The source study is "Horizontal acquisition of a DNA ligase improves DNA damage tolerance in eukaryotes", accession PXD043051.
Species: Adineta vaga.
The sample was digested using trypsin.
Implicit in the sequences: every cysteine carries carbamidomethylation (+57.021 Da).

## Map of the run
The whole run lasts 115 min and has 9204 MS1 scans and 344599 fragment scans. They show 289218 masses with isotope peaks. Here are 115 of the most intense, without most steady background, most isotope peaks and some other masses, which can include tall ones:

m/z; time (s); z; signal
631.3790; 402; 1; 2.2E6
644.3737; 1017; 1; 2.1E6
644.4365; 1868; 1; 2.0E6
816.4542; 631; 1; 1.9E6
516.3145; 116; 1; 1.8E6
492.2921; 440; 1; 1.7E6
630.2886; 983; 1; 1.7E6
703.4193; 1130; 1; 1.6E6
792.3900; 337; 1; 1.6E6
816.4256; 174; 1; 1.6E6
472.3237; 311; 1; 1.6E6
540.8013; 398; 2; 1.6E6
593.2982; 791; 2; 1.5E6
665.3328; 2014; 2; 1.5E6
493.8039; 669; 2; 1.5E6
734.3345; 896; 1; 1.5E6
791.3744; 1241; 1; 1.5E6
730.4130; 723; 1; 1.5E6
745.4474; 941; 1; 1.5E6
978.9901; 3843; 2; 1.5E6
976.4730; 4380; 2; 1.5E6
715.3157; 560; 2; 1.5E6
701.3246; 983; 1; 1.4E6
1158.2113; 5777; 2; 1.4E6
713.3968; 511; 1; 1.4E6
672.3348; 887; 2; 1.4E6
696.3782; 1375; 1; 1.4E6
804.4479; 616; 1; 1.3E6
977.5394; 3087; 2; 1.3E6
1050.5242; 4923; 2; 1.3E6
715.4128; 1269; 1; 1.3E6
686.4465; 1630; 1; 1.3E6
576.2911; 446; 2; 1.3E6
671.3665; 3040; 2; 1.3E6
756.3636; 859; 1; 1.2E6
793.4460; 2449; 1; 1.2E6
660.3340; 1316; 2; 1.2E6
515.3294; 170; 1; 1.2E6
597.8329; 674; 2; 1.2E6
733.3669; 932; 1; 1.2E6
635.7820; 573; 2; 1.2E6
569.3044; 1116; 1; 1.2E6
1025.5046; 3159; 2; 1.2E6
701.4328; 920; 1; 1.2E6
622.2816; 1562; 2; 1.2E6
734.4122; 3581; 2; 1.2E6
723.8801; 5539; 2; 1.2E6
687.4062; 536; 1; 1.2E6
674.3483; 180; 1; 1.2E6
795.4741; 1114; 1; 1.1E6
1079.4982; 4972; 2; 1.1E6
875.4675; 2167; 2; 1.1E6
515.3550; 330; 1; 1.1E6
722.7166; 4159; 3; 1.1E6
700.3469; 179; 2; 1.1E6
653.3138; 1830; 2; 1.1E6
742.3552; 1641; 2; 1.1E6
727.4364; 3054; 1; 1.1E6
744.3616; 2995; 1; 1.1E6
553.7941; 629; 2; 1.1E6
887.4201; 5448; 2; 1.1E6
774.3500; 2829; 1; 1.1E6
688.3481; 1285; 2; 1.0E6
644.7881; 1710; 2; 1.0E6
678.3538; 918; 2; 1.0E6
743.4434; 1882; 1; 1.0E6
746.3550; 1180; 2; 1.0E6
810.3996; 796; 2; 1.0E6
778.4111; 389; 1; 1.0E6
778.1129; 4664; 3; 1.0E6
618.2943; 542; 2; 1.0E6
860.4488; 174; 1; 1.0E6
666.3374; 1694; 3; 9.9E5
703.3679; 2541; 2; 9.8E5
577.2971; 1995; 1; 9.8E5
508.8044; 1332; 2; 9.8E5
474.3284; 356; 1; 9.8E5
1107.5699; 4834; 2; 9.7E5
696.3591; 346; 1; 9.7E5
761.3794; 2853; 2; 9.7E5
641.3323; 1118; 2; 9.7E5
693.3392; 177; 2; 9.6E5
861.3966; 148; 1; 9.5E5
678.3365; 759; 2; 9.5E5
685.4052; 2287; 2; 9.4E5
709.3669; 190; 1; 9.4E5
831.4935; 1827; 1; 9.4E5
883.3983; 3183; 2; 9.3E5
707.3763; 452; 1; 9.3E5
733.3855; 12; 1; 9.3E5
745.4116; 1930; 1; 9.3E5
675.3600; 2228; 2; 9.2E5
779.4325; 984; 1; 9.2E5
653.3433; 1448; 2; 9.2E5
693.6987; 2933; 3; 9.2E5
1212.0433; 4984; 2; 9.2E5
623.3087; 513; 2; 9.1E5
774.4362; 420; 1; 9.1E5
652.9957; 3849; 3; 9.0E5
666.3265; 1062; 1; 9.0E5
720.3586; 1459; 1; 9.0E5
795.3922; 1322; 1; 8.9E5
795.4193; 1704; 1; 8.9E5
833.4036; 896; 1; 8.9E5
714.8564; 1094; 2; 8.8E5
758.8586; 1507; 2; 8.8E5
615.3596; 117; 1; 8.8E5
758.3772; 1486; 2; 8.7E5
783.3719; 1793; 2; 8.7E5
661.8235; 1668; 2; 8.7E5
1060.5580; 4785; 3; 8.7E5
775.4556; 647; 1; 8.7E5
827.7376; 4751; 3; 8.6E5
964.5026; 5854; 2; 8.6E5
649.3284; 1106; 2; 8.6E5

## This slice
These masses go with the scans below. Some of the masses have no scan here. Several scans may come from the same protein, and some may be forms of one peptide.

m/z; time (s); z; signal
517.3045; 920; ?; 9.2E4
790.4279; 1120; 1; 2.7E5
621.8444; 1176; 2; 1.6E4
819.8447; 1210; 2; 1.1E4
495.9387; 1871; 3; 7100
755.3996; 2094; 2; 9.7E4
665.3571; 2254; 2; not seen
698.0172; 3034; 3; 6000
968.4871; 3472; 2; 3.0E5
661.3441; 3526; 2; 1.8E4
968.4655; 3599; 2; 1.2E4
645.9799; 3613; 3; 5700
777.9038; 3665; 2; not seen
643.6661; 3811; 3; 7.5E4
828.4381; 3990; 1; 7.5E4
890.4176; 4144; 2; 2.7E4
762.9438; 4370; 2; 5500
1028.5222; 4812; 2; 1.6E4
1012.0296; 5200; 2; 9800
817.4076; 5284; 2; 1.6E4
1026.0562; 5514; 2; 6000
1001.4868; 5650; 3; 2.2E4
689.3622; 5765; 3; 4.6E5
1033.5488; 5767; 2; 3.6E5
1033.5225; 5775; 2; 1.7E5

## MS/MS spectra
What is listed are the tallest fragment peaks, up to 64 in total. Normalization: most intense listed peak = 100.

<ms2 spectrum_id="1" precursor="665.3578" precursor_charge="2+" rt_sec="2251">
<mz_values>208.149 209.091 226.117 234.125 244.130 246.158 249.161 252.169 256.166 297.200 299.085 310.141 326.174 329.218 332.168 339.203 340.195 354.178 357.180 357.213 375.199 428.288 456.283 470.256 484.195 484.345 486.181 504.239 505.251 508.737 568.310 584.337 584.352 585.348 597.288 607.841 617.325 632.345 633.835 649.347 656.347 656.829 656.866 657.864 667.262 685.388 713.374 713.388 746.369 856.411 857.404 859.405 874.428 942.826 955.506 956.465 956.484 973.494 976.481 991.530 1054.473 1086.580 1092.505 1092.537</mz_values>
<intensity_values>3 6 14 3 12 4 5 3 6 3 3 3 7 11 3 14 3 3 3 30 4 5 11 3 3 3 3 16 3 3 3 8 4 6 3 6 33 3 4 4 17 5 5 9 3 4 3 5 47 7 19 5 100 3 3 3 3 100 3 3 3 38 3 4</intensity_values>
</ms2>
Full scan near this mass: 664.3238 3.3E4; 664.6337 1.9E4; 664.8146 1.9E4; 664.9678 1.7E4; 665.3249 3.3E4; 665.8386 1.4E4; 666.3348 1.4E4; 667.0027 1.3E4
Possible sequences:
#1 DKIVQEIEEAR | 99%
Fragment ions: b2-H2O 226.117; b2 244.130; y2 246.158; a3 329.218; b3-H2O 339.203; internal VQE 357.180; b3 357.213; y3 375.199; a4 428.288; b4 456.283; y4 504.239; b5 584.337; y10++ 607.841; y5 617.325; precursor-H2O++ 656.347; a6 685.388; b6 713.388; y6 746.369; y7-H2O 856.411; y7-NH3 857.404; y7 874.428; b8 955.506; y8-NH3 956.465; y8 973.494; y9 1086.580

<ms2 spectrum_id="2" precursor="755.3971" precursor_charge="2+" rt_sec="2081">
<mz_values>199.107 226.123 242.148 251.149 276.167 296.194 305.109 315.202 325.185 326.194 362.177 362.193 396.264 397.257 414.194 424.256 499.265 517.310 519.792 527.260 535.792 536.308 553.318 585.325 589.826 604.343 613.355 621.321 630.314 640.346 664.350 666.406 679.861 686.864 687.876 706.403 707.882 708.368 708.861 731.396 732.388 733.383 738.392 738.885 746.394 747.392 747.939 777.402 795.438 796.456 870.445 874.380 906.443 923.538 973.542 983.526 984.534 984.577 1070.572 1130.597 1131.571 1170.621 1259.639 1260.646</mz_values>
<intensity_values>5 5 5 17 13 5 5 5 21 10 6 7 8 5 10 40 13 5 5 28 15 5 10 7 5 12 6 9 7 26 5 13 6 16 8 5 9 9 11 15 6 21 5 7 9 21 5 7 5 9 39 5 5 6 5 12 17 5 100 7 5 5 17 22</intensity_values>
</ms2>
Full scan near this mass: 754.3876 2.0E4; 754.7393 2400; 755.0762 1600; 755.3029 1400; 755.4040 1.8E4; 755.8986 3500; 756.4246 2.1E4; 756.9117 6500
Possible sequences:
#1 HLEFLHESQITR | 99%
Fragment ions: b2 251.149; y2 276.167; b3-H2O 362.177; a4 499.265; y4 517.310; b4 527.260; y5 604.343; y10-H2O++ 621.321; y10++ 630.314; b5 640.346; y11++ 686.864; y6 733.383; precursor-H2O++ 746.394; b6 777.402; y7 870.445; b7 906.443; y8 983.526; y9 1130.597; y10 1259.639; y10 iso1 1260.646

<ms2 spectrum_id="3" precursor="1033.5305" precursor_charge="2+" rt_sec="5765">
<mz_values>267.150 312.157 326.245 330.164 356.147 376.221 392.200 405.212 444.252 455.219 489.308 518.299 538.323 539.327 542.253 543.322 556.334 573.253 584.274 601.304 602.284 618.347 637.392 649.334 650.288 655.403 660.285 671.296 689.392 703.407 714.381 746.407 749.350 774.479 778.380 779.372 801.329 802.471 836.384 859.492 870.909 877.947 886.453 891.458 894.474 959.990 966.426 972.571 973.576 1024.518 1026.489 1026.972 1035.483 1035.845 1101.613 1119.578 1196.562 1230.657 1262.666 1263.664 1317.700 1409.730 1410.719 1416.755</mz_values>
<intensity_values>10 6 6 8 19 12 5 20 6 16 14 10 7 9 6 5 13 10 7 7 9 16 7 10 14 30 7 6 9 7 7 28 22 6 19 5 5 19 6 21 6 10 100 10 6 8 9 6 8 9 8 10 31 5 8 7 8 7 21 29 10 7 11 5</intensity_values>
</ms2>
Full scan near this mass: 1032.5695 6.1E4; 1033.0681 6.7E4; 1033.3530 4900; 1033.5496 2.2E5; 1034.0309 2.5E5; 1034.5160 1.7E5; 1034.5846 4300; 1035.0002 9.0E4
Possible sequences:
#1 FFPEEVSEELIQEITQK | 90%
Fragment ions: a2 267.150; internal PEE 356.147; y3 376.221; b3 392.200; internal PEEV 455.219; y4 489.308; y5 618.347; b5 650.288; y6 746.407; b6 749.350; b7 836.384; y7 859.492; y15-NH3++ 877.947; y15++ 886.453; y16++ 959.990; y8 972.571; precursor-H2O++ 1024.518; y9 1101.613; y10 1230.657; y11 1317.700; y12 1416.755

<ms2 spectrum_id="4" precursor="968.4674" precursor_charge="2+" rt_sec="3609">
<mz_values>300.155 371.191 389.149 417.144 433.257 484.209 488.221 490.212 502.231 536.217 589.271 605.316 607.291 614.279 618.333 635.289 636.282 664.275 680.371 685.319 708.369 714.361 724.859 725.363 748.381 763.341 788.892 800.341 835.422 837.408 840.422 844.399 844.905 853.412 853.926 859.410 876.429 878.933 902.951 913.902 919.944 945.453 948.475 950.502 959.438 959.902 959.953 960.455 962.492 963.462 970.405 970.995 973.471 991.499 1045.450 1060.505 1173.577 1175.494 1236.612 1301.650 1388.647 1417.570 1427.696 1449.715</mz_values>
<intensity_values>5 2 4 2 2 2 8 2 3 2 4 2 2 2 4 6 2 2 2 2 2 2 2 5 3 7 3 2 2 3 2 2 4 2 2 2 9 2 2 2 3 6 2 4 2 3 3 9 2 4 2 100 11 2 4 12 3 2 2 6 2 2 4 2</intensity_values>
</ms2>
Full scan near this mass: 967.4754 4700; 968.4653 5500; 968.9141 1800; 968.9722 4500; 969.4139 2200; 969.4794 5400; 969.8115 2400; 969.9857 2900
Possible sequences:
#1 VMEQFQLSPEEWEKR | 99%
Fragment ions: internal MEQ 389.149; b4 488.221; internal MEQF 536.217; a5 607.291; y4 618.333; b5 635.289; y11++ 724.859; b6 763.341; y12++ 788.892; y13-H2O++ 844.399; y13-NH3++ 844.905; y13++ 853.412; b7-NH3 859.410; b7 876.429; b8-H2O 945.453; precursor-NH3++ 959.953; b8 963.462; y7 973.471; b9 1060.505; y9 1173.577; y10 1301.650

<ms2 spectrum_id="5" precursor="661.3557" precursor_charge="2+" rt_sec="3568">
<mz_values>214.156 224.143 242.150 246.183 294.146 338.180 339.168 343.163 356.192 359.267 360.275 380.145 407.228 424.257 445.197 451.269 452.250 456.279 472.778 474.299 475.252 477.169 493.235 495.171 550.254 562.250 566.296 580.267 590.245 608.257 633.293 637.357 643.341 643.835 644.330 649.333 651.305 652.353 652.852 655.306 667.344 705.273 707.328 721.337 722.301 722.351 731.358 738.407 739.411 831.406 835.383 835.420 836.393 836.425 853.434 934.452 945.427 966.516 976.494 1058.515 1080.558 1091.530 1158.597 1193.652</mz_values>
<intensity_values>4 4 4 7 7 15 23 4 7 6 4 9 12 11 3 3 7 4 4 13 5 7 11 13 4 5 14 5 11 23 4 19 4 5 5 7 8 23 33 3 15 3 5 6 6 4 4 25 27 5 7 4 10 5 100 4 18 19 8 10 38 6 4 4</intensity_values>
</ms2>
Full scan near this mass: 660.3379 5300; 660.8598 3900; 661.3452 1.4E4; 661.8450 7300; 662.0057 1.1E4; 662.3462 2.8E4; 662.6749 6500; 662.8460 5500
Possible sequences:
#1 QLNIDTYDLVK | 99%
Fragment ions: a2 214.156; b2-H2O 224.143; b2 242.150; y2 246.183; b3-H2O 338.180; b3-NH3 339.168; internal NID 343.163; b3 356.192; y3 359.267; internal DTY 380.145; b4-H2O 451.269; b4-NH3 452.250; y4-H2O 456.279; y4 474.299; y8-NH3++ 475.252; internal IDTY 493.235; internal DTYD 495.171; b5-H2O 566.296; y5 637.357; precursor-H2O++ 652.353; precursor-NH3++ 652.852; b6-H2O 667.344; y6 738.407; y7-H2O 835.420; y7 853.434; b8-H2O 945.427; y8 966.516; b9-H2O 1058.515; y9 1080.558; y10 1193.652

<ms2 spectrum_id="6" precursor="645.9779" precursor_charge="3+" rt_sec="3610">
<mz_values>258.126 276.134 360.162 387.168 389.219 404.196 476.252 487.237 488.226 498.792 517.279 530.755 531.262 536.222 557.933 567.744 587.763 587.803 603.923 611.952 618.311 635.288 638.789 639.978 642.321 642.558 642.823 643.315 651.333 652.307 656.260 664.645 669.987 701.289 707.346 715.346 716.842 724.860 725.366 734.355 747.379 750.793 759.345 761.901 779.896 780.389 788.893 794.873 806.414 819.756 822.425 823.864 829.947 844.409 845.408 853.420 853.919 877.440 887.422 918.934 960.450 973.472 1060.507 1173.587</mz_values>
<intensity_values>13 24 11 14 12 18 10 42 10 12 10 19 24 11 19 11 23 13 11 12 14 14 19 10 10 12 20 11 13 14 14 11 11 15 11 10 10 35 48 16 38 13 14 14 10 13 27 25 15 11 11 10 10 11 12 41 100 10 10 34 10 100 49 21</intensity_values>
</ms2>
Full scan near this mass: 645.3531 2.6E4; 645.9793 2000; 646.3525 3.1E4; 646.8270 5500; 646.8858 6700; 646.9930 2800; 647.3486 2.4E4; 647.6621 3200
The same neutral mass as scan 4, in a different charge state and at about the same time. Recurring here: scan 4's b4, b5, b9, y7, y9, y11++, y12++ and y13++.
Possible sequences:
#1 VMEQFQLSPEEWEKR | 99%
Fragment ions: internal QF 276.134; b3 360.162; internal FQL 389.219; internal QFQ 404.196; internal FQLS 476.252; y7++ 487.237; b4 488.226; internal QFQL 517.279; y8++ 530.755; y8++ iso1 531.262; b5 635.288; precursor-H2O+++ 639.978; y10-H2O++ 642.321; y10-NH3++ 642.823; y10++ 651.333; y11++ 724.860; y11++ iso1 725.366; y5 747.379; y12-H2O++ 779.896; y12-NH3++ 780.389; y12++ 788.893; y13-H2O++ 844.409; y13++ 853.420; y14++ 918.934; y7 973.472; b9 1060.507; y9 1173.587

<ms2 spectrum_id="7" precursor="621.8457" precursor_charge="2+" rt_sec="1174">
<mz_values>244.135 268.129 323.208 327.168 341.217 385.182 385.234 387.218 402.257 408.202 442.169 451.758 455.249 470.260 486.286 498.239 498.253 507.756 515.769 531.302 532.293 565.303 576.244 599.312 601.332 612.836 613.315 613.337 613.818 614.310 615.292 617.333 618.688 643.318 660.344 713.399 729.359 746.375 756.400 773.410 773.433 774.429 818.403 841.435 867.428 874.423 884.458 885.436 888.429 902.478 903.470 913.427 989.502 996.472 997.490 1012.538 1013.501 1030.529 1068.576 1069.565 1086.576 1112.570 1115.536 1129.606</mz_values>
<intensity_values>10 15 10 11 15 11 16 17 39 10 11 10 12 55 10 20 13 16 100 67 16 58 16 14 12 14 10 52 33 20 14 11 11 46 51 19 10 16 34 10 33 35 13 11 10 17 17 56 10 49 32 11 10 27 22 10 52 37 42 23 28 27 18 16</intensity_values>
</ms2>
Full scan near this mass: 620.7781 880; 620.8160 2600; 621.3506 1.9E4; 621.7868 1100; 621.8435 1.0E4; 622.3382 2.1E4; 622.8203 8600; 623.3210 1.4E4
Possible sequences:
#1 IVQEIEEARR | 99%
Fragment ions: b3-H2O 323.208; b3 341.217; y3-NH3 385.234; y6++ 387.218; y3 402.257; b4 470.260; y8++ 515.769; y4 531.302; y9++ 565.303; precursor-H2O++ 612.836; precursor-NH3++ 613.337; y5-NH3 643.318; y5 660.344; y6-NH3 756.400; y6 773.433; b7 841.435; y7-H2O 884.458; y7-NH3 885.436; y7 902.478; y8-NH3 1013.501; y8 1030.529; b9 1068.576; y9-NH3 1112.570; y9 1129.606

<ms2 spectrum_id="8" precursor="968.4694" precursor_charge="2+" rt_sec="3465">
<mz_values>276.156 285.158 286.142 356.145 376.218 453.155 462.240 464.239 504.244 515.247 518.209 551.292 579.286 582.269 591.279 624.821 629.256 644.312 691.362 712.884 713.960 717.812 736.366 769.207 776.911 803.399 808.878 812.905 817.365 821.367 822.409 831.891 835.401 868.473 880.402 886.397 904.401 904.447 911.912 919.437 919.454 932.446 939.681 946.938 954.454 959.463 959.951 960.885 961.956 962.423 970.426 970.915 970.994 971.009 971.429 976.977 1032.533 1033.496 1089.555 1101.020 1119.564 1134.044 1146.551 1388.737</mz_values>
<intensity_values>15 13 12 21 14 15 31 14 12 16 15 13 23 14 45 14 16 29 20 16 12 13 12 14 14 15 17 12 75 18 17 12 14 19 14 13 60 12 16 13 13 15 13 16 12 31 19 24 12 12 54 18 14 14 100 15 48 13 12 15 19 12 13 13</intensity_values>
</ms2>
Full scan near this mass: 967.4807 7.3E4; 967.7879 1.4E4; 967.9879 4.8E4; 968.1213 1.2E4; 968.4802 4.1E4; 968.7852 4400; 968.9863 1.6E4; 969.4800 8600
Possible sequences:
#1 RVMEQFQLSPEEWEK | 99%
Fragment ions: y2 276.156; internal PEE 356.145; y3 462.240; y4 591.279; b5 644.312; y6 817.365; y13-H2O++ 831.891; y7-H2O 886.397; y7 904.401; b7 919.454; precursor-H2O++ 959.463; precursor-NH3++ 959.951; b8 1032.533; b9 1119.564

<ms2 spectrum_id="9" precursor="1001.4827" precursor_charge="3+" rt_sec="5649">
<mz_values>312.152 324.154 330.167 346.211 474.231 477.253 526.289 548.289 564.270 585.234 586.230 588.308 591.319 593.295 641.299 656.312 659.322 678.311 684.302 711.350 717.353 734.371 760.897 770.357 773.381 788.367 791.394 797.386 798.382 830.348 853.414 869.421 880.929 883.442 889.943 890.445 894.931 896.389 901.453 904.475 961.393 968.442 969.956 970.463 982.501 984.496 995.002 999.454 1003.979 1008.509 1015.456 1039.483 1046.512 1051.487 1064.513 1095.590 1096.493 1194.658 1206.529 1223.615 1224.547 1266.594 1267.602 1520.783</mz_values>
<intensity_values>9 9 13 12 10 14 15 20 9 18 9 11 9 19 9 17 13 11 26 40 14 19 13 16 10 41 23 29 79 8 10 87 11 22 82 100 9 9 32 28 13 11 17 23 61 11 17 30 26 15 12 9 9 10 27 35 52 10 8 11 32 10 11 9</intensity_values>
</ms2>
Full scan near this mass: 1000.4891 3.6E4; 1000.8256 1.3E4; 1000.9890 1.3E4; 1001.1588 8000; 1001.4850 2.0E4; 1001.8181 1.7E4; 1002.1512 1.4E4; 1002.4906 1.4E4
Possible sequences:
#1 ESILTDEIYCPPETCVLLASYAMQAK | 99%
Fragment ions: b3-H2O 312.152; internal PPE 324.154; b3 330.167; y3 346.211; y4 477.253; b5-H2O 526.289; y5 548.289; internal PPETC 585.234; b6 659.322; internal PPETCV 684.302; y6 711.350; b7-H2O 770.357; b7 788.367; y7 798.382; y8 869.421; y16-H2O++ 880.929; b8-H2O 883.442; y16++ 889.943; y16++ iso1 890.445; b8 901.453; y17++ 969.956; y17++ iso1 970.463; y9 982.501; b9-H2O 1046.512; y18++ 1051.487; b9 1064.513; y10 1095.590; y11 1194.658; b10-H2O 1206.529; b10 1224.547

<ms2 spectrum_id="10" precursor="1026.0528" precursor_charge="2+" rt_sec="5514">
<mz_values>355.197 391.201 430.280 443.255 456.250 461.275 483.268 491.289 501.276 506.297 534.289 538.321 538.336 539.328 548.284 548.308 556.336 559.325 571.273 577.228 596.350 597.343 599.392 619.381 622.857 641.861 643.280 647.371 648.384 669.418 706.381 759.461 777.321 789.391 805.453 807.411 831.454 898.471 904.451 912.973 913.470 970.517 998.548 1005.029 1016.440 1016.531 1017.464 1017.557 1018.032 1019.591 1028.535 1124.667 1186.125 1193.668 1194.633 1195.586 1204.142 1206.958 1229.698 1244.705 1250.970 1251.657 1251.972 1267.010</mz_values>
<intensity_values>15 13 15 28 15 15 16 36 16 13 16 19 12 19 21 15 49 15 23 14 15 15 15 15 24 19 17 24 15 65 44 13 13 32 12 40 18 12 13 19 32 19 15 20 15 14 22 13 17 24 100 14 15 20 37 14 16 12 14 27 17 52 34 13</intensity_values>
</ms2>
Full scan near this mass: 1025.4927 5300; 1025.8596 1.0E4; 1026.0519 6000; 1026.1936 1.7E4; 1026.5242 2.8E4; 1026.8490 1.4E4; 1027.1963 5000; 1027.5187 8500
Possible sequences:
#1 ILYTGVCPQTLVFEALAR | 99%
Fragment ions: y4 430.280; internal TLVF 461.275; b4 491.289; b5 548.308; y5 559.325; a6 619.381; y11++ 622.857; b6 647.371; y6 706.381; b7-H2O 789.391; y7 805.453; b7 807.411; y15++ 831.454; b8 904.451; y16++ 912.973; y16++ iso1 913.470; precursor-NH3++ 1017.557; y9 1019.591; y11 1244.705

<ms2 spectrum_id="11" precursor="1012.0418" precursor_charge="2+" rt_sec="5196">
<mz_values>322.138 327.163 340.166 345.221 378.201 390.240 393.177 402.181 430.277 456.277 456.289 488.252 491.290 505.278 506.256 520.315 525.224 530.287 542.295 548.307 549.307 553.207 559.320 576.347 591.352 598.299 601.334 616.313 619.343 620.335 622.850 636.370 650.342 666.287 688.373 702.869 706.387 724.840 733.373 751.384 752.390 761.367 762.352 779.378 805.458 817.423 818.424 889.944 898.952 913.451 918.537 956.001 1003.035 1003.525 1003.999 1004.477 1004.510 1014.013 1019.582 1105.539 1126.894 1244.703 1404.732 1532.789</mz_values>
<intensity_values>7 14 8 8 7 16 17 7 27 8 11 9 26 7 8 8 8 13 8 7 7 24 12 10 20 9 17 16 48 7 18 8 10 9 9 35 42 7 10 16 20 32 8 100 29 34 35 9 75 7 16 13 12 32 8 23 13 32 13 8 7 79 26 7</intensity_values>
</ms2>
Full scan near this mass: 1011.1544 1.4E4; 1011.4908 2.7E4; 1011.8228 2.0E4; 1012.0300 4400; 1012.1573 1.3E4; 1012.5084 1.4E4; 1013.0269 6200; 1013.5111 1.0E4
Possible sequences:
#1 ILYTGACPQTLVFEALAR | 99%
Fragment ions: internal YTG 322.138; internal PQT 327.163; internal LYT 378.201; b3 390.240; internal YTGA 393.177; y4 430.277; b4 491.290; a5 520.315; y5-NH3 542.295; b5 548.307; y5 559.320; a6 591.352; b6-H2O 601.334; b6 619.343; y11++ 622.850; y6-H2O 688.373; y12++ 702.869; y6 706.387; a7 751.384; b7-H2O 761.367; b7 779.378; y7 805.458; y15++ 817.423; y16-H2O++ 889.944; y16++ 898.952; y8 918.537; precursor-H2O++ 1003.035; precursor-NH3++ 1003.525; b9 1004.477; y9 1019.582; b10 1105.539; y11 1244.703; y12 1404.732; y14 1532.789

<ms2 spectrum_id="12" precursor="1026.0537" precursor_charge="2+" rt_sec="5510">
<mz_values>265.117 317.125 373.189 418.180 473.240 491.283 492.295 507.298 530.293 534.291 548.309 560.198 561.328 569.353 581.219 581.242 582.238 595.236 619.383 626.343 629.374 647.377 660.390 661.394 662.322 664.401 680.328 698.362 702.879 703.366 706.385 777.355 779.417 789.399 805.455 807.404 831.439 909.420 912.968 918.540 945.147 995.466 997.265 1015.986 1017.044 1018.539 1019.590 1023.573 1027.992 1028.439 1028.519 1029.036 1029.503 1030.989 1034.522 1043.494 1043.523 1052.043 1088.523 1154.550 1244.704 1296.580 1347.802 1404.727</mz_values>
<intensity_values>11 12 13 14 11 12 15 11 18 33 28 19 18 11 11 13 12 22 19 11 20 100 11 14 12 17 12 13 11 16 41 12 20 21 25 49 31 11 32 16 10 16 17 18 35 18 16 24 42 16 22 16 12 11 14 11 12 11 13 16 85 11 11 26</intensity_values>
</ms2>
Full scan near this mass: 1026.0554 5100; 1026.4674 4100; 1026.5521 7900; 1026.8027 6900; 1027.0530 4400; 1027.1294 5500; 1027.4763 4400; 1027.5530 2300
Same precursor as scan 10 and at about the same time. Recurring here: scan 10's b6, b7, y6, y7, y9, y11, y15++ and y16++.
Possible sequences:
#1 ILYTGVCPQTLVFEALAR | 99%
Fragment ions: internal YT 265.117; internal GVC 317.125; b4 491.283; b5-H2O 530.293; b5 548.309; a6 619.383; b6-H2O 629.374; b6 647.377; y12++ 702.879; y6 706.385; a7 779.417; b7-H2O 789.399; y7 805.455; b7 807.404; y15++ 831.439; y16++ 912.968; y8 918.540; precursor-H2O++ 1017.044; y9 1019.590; y11 1244.704; y12 1404.727

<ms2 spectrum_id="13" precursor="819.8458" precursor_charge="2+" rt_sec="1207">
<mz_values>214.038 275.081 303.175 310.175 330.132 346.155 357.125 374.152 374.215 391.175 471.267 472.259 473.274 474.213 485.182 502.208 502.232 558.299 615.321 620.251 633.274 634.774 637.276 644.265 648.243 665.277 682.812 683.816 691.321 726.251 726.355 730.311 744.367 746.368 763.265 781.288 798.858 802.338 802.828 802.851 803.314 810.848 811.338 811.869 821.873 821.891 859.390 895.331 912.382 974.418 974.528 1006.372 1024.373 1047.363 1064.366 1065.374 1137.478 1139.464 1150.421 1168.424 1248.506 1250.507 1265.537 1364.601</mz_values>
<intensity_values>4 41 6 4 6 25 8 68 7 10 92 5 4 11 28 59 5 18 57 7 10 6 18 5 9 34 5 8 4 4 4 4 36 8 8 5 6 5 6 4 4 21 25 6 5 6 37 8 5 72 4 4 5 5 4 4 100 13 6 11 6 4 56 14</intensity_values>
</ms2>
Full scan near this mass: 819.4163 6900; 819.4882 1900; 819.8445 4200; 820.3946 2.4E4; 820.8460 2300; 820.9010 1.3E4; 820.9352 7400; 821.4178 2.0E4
Possible sequences:
#1 CNVQYDDEGSPAQR | 99%
Fragment ions: b2 275.081; y2 303.175; a3 346.155; b3-NH3 357.125; b3 374.152; y3 374.215; y4 471.267; a4 474.213; b4-NH3 485.182; b4 502.208; y5 558.299; y6 615.321; y11++ 633.274; a5 637.276; b5-NH3 648.243; b5 665.277; y12++ 682.812; y7-H2O 726.355; y7 744.367; b6-NH3 763.265; precursor-H2O++ 810.848; precursor-NH3++ 811.338; y8 859.390; b7 895.331; y9 974.418; b8-H2O 1006.372; b8 1024.373; b9-NH3 1064.366; b9-NH3 iso1 1065.374; y10 1137.478; b10-H2O 1150.421; b10 1168.424; y11-NH3 1248.506; y11 1265.537; y12 1364.601

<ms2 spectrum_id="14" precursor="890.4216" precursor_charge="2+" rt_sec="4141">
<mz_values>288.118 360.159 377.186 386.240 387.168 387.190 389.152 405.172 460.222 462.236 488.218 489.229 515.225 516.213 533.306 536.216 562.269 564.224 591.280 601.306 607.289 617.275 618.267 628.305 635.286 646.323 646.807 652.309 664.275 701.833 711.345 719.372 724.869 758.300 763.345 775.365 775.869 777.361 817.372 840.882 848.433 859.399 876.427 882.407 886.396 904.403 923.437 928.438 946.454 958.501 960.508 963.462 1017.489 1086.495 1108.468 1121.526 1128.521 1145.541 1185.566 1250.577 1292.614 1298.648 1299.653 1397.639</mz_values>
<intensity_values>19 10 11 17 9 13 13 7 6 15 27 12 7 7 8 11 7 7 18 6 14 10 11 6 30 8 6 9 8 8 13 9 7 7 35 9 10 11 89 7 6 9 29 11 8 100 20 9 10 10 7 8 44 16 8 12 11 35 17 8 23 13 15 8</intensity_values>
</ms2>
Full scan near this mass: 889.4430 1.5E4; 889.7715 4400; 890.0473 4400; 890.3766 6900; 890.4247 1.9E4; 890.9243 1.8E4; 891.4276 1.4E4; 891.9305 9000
Against scan 6, this peptide measures about 156.08 Da lighter. The peaks in common include scan 6's b3, b4 and b5. Shifted by that mass, divided by the ion's charge: that scan's y7 to 817.372 (y6 here), y9 to 1017.489 (y8 here), y11++ to 646.807 (y10++ here), y13++ to 775.365 (y12++ here), y14++ to 840.882 (y13++ here).
Possible sequences:
#1 VMEQFQLSPEEWEK | 99%
Fragment ions: b3 360.159; internal MEQ 389.152; a4 460.222; y3 462.236; b4 488.218; internal MEQF 536.216; y4 591.280; a5 607.289; b5-H2O 617.275; b5-NH3 618.267; b5 635.286; y10++ 646.807; y11-H2O++ 701.833; b6 763.345; y12++ 775.365; y12++ iso1 775.869; y6 817.372; y13++ 840.882; a7 848.433; b7-NH3 859.399; b7 876.427; y7-H2O 886.396; y7 904.403; b8 963.462; y8 1017.489; y9-NH3 1128.521; y9 1145.541; y10 1292.614

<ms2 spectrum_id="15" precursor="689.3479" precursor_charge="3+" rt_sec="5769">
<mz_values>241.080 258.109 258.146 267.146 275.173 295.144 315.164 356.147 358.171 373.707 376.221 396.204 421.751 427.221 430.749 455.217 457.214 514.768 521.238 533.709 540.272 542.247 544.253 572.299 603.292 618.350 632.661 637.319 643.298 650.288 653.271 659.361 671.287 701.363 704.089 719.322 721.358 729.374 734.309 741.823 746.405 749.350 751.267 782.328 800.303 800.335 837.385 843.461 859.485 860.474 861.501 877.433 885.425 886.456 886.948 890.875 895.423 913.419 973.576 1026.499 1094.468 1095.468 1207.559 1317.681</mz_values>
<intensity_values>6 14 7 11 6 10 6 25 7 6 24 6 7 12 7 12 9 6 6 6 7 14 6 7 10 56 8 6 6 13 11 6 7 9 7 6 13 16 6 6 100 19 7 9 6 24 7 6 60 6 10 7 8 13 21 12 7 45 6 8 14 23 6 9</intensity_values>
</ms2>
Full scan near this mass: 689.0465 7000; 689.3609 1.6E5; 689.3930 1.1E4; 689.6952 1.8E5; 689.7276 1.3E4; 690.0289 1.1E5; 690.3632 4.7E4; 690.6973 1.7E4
Same neutral mass as scan 3, in a different charge state and at about the same time. Shared peaks include scan 3's b5, b6, y3, y5, y6, y7, y11 and y15++.
Possible sequences:
#1 FFPEEVSEELIQEITQK | 99%
Fragment ions: internal QE 258.109; y2-NH3 258.146; a2 267.146; y2 275.173; b2 295.144; internal PEE 356.147; y6++ 373.707; y3 376.221; internal PEEV 455.217; b4 521.238; internal PEEVS 542.247; y5 618.350; b5 650.288; y11++ 659.361; internal PEEVSE 671.287; a6 721.358; y6-NH3 729.374; y6 746.405; b6 749.350; y7 859.485; y15-H2O++ 877.433; y15++ 886.456; b9 1094.468; b10 1207.559; y11 1317.681

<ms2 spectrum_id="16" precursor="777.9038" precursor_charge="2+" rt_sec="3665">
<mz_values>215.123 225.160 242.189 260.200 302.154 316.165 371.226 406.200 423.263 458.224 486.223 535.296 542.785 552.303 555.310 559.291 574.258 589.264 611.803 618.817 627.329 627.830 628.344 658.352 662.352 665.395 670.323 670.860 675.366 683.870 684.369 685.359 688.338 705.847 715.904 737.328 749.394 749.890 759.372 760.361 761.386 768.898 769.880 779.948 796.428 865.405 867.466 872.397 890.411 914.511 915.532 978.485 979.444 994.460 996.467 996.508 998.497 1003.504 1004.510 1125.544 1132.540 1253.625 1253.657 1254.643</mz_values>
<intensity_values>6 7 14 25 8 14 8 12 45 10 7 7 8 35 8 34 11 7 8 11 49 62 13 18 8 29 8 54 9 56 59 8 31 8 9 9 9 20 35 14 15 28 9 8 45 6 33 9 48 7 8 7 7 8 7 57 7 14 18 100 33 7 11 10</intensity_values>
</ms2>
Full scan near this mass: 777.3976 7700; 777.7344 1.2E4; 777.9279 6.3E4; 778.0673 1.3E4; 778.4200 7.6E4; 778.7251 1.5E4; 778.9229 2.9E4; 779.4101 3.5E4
Possible sequences:
#1 GMLKEEAMLEYLK | 99%
Fragment ions: y2-H2O 242.189; y2 260.200; b3 302.154; internal LEY 406.200; y3 423.263; internal KEEA 458.224; y4 552.303; b5 559.291; y10-NH3++ 618.817; y10++ 627.329; y10++ iso1 627.830; y5 665.395; b6-H2O 670.323; y11-NH3++ 675.366; y11++ 683.870; y11++ iso1 684.369; b6 688.338; y12++ 749.394; b7 759.372; precursor-H2O++ 768.898; y6 796.428; y7 867.466; b8-H2O 872.397; b8 890.411; y8-H2O 978.485; y8 996.508; b9 1003.504; b9 iso1 1004.510; y9 1125.544; b10 1132.540; y10 1253.657

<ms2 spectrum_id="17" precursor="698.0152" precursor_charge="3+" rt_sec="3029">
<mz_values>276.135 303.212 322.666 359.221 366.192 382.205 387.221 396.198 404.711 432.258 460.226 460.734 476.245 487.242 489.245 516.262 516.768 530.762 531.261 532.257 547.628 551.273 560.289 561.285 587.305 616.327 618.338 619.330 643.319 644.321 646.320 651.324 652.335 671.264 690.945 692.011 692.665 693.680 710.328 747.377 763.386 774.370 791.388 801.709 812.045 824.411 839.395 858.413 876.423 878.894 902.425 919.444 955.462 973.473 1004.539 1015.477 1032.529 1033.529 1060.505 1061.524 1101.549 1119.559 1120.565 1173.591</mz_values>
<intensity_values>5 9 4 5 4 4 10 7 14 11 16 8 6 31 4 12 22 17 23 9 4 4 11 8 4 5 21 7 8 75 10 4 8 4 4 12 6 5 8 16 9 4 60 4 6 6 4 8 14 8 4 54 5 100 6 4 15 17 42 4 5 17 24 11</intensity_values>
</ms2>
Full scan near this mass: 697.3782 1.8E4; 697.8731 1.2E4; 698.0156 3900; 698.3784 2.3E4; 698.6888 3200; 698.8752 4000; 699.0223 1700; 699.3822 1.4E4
Compared with scan 8, this peptide measures about 156.10 Da heavier. Recurring here: scan 8's b5, b7, b8 and b9. Moved by the same mass: scan 8's y2 to 432.258 (y3 here), y3 to 618.338 (y4 here), y4 to 747.377 (y5 here), y6 to 973.473 (y7 here), y7 to 1060.505 (y8 here).
Possible sequences:
#1 RVMEQFQLSPEEWEKR | 99%
Fragment ions: internal QF 276.135; y2 303.212; b5++ 322.666; a3 359.221; b3 387.221; b6++ 396.198; y3 432.258; b7++ 460.226; y7++ 487.242; b4 516.262; b8++ 516.768; y8++ 530.762; y8++ iso1 531.261; b9-H2O++ 551.273; b9++ 560.289; y9++ 587.305; a5 616.327; y4 618.338; b5 644.321; y10++ 651.324; internal PEEWE 671.264; precursor-H2O+++ 692.011; y5 747.377; b6-NH3 774.370; b6 791.388; y6-H2O 858.413; y6 876.423; b7-NH3 902.425; b7 919.444; y7-H2O 955.462; y7 973.473; a8 1004.539; b8 1032.529; b8 iso1 1033.529; y8 1060.505; b9-H2O 1101.549; b9 1119.559; y9 1173.591

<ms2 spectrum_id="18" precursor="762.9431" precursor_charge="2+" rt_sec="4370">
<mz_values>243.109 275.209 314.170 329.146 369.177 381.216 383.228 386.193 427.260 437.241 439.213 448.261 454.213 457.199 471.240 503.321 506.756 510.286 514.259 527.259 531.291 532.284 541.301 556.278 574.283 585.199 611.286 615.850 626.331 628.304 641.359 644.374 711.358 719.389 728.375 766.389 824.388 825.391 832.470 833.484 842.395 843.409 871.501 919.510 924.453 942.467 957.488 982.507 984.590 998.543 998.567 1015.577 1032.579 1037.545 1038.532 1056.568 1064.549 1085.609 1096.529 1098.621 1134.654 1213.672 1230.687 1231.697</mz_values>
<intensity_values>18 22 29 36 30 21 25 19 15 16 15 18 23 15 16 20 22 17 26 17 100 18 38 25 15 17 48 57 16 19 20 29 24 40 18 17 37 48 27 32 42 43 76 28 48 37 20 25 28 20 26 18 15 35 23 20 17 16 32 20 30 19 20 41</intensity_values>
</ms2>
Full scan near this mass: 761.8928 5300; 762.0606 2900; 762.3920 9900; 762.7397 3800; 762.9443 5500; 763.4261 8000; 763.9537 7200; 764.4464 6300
Possible sequences:
#1 LAELNINILPASTR | 90%
Fragment ions: b3 314.170; b4 427.260; y5-NH3 514.259; y5 531.291; b5 541.301; y6 644.374; y8 871.501; y9 984.590; y10 1098.621; b12-H2O 1231.697

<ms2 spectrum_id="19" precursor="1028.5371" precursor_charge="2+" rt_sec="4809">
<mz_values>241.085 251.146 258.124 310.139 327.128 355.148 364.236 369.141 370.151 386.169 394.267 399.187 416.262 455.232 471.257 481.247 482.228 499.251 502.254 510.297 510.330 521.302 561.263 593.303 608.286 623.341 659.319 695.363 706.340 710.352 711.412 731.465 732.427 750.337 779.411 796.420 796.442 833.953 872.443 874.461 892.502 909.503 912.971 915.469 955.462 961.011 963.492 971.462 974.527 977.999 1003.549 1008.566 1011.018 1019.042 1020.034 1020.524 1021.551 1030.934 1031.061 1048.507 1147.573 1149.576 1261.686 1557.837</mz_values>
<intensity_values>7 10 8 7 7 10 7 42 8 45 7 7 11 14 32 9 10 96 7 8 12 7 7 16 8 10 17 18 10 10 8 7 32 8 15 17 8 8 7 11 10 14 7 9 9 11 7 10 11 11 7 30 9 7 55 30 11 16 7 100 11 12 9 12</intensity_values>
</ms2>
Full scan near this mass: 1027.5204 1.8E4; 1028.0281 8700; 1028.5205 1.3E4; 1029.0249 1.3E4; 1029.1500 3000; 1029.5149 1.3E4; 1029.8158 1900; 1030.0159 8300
Possible sequences:
#1 QEQIPVTLVPTFDGDQLR | 90%
Fragment ions: b2-NH3 241.085; b3-NH3 369.141; b3 386.169; y3 416.262; a4 471.257; b4-H2O 481.247; b4-NH3 482.228; b4 499.251; internal PVTLV 510.330; b6 695.363; y14++ 779.411; b7 796.420; b8 909.503; b9 1008.566; precursor-NH3++ 1020.034; y9 1048.507; y10 1147.573; y14 1557.837

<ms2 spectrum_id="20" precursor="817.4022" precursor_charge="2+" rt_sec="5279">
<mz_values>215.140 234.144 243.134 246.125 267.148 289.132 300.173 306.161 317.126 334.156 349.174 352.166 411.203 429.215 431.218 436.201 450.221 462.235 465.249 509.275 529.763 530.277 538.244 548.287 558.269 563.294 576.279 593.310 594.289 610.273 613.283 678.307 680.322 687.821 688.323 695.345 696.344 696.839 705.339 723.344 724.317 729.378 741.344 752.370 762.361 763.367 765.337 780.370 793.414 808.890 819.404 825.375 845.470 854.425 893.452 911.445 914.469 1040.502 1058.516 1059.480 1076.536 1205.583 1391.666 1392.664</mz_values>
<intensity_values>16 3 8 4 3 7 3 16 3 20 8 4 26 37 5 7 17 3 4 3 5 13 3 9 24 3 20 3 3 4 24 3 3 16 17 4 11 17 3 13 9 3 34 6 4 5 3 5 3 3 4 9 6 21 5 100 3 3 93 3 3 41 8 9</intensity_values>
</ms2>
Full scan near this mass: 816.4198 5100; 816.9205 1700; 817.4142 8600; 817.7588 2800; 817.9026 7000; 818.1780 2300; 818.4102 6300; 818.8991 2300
Possible sequences:
#1 EIWFFGLQYTDSK | 99%
Fragment ions: a2 215.140; y2 234.144; b2 243.134; internal IW 300.173; internal WF-CO 306.161; internal WF 334.156; y3 349.174; internal FFG 352.166; b3-H2O 411.203; b3 429.215; y4 450.221; internal GLQY 462.235; internal FFGL 465.249; y9++ 529.763; internal WFFG 538.244; a4 548.287; b4-H2O 558.269; b4 576.279; y10-H2O++ 594.289; y5 613.283; y11-NH3++ 687.821; y11-NH3++ iso1 688.323; y11++ 696.344; b5-H2O 705.339; b5 723.344; y6-NH3 724.317; y6 741.344; b6-H2O 762.361; b6 780.370; precursor-NH3++ 808.890; y7 854.425; b7 893.452; y8 911.445; y9-H2O 1040.502; y9 1058.516; y10 1205.583; y11 1391.666; y11 iso1 1392.664

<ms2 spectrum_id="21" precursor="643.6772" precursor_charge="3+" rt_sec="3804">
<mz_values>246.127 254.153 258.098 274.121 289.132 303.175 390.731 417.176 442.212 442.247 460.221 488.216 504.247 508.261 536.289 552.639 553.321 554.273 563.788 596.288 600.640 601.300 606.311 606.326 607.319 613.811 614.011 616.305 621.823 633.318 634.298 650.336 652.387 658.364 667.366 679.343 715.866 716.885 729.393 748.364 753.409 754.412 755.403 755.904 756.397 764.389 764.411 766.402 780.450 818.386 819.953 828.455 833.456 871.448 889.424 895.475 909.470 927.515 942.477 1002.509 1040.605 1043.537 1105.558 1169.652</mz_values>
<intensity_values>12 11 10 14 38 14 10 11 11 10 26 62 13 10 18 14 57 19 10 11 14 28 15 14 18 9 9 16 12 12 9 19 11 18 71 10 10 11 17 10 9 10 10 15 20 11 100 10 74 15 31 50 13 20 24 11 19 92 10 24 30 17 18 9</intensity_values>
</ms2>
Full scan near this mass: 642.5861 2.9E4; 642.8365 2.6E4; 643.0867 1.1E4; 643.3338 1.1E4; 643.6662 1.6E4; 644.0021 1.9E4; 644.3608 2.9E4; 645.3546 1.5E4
Possible sequences:
#1 ICKPDFGAIFLNHIQR | 99%
Fragment ions: a2 246.127; b2 274.121; internal CK 289.132; y2 303.175; y6++ 390.731; internal PDFG 417.176; internal PDFGA 488.216; y4-NH3 536.289; y14+++ 552.639; y4 553.321; b5-H2O 596.288; internal PDFGAI 601.300; y5-NH3 650.336; y11++ 658.364; y5 667.366; y13-H2O++ 755.403; y13-NH3++ 755.904; y13++ 764.411; y6 780.450; b7 818.386; y14-NH3++ 819.953; y14++ 828.455; b8 889.424; y7 927.515; b9 1002.509; y8 1040.605

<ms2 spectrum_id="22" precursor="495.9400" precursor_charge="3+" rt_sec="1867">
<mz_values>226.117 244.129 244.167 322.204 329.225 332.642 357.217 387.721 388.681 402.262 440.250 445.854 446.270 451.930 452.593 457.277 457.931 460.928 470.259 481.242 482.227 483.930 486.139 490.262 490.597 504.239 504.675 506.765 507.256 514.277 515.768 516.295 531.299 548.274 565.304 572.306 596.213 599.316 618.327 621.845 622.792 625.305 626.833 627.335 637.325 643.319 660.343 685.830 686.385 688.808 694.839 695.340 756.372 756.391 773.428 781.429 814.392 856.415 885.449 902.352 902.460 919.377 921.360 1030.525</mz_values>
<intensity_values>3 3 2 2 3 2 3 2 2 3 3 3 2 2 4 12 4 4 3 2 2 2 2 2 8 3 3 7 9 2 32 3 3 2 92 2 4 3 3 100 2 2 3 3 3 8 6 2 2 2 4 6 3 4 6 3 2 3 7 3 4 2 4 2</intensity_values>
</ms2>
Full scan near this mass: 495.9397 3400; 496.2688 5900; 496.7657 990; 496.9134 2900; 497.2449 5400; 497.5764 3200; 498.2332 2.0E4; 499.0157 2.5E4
Compared with scan 1, the neutral mass is about 156.10 Da heavier. The peaks in common include scan 1's b2 and b3. Shifted by that mass: that scan's y2 to 402.262 (y3 here), y3 to 531.299 (y4 here), y4 to 660.343 (y5 here), y5 to 773.428 (y6 here), y6 to 902.460 (y7 here).
Possible sequences:
#1 DKIVQEIEEARR | 99%
Fragment ions: b2-H2O 226.117; b2 244.129; a3 329.225; b3 357.217; y3 402.262; internal IVQE 470.259; precursor-NH3+++ 490.262; y8-H2O++ 506.765; y8-NH3++ 507.256; y4-NH3 514.277; y8++ 515.768; y4 531.299; y9++ 565.304; y10++ 621.845; y5-NH3 643.319; y5 660.343; y6-NH3 756.391; y6 773.428; y7-NH3 885.449; y7 902.460; y8 1030.525

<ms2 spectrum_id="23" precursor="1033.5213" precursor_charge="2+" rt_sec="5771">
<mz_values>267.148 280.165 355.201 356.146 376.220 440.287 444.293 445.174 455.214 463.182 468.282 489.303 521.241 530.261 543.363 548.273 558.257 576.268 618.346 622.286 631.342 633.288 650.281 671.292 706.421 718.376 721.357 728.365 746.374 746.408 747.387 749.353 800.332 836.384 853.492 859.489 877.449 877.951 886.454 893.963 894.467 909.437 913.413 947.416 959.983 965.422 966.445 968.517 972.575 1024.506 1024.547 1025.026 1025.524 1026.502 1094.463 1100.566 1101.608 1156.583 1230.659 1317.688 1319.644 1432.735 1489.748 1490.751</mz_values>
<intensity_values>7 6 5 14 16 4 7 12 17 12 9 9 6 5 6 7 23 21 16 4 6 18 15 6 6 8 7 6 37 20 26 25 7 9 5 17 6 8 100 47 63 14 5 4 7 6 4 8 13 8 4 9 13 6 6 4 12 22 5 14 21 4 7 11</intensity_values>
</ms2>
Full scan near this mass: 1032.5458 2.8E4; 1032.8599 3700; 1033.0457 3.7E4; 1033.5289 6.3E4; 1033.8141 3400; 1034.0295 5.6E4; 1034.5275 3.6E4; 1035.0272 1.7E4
The same neutral mass as scan 15, at another charge and at about the same time. Recurring here: that scan's b6, b9, y3, y5, y6, y7, y11 and y15++.
Possible sequences:
#1 FFPEEVSEELIQEITQK | 99%
Fragment ions: a2 267.148; internal PEE 356.146; y3 376.220; internal PEEV 455.214; y4 489.303; b4 521.241; y5 618.346; a5 622.286; b5 650.281; internal PEEVSE 671.292; a6 721.357; y6 746.408; b6 749.353; b7 836.384; y7 859.489; y15-H2O++ 877.449; y15-H2O++ iso1 877.951; y15++ 886.454; b8-H2O 947.416; y16++ 959.983; b8 965.422; y8 972.575; precursor-H2O++ 1024.506; b9 1094.463; y9 1101.608; y10 1230.659; y11 1317.688
Another precursor seems to contribute: YDPSIGIYGMDFYVVLGR (2+, m/z 1033.01): y4 444.293; b4 463.182; y5 543.363; b5 576.268; b6 633.288; y6 706.421; b7 746.374; y7 853.492; b8 909.437; y8 968.517; y10 1156.583; y11 1319.644; y12 1432.735; y13 1489.748

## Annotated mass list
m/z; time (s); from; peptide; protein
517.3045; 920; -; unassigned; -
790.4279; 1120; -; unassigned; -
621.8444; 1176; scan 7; IVQEIEEARR; a variant or close relative of FERM domain-containing protein (A0A815FEV9)
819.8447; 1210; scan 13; CNVQYDDEGSPAQR; Microtubule-associated protein 1A/B/S-like MBL-like domain-containing protein (A0A814D6L1)
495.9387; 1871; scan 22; DKIVQEIEEARR; a variant or close relative of FERM domain-containing protein (A0A815FEV9)
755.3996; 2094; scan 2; HLEFLHESQITR; Microtubule-associated protein 1A/B/S-like MBL-like domain-containing protein (A0A814D6L1)
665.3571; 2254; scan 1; DKIVQEIEEAR; a variant or close relative of FERM domain-containing protein (A0A815FEV9)
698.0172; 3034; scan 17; RVMEQFQLSPEEWEKR; FERM domain-containing protein (A0A815FEV9)
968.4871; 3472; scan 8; RVMEQFQLSPEEWEK; FERM domain-containing protein (A0A815FEV9)
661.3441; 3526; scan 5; QLNIDTYDLVK; Microtubule-associated protein 1A/B/S-like MBL-like domain-containing protein (A0A814D6L1)
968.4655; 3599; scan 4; VMEQFQLSPEEWEKR; FERM domain-containing protein (A0A815FEV9)
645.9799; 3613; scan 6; VMEQFQLSPEEWEKR; FERM domain-containing protein (A0A815FEV9)
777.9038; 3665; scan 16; GMLKEEAMLEYLK; FERM domain-containing protein (A0A815FEV9)
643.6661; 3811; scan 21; ICKPDFGAIFLNHIQR; a variant or close relative of Microtubule-associated protein 1A/B/S-like MBL-like domain-containing protein (A0A814D6L1)
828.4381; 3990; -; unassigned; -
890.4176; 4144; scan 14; VMEQFQLSPEEWEK; FERM domain-containing protein (A0A815FEV9)
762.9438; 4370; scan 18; LAELNINILPASTR; Microtubule-associated protein 1A/B/S-like MBL-like domain-containing protein (A0A814D6L1)
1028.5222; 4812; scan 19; QEQIPVTLVPTFDGDQLR; Microtubule-associated protein 1A/B/S-like MBL-like domain-containing protein (A0A814D6L1)
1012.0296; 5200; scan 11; ILYTGACPQTLVFEALAR; a variant or close relative of Microtubule-associated protein 1A/B/S-like MBL-like domain-containing protein (A0A814D6L1)
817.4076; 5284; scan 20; EIWFFGLQYTDSK; FERM domain-containing protein (A0A815FEV9)
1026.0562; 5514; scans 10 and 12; ILYTGVCPQTLVFEALAR; Microtubule-associated protein 1A/B/S-like MBL-like domain-containing protein (A0A814D6L1)
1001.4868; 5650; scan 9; ESILTDEIYCPPETCVLLASYAMQAK; a variant or close relative of FERM domain-containing protein (A0A815FEV9)
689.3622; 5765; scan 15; FFPEEVSEELIQEITQK; FERM domain-containing protein (A0A815FEV9)
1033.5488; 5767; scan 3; FFPEEVSEELIQEITQK; FERM domain-containing protein (A0A815FEV9)
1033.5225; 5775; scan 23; FFPEEVSEELIQEITQK; FERM domain-containing protein (A0A815FEV9)

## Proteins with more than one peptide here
- Scans 1, 3, 4, 6, 7, 8, 9, 14, 15, 16, 17, 20, 22 and 23: 11 peptides of FERM domain-containing protein (BJG266_LOCUS33518, A0A815FEV9, Adineta steineri) or of its close relatives.
- Scans 2, 5, 10, 11, 12, 13, 18, 19 and 21: 8 peptides of Microtubule-associated protein 1A/B/S-like MBL-like domain-containing protein (EDS130_LOCUS12497, A0A814D6L1, Adineta ricciae) or of its close relatives.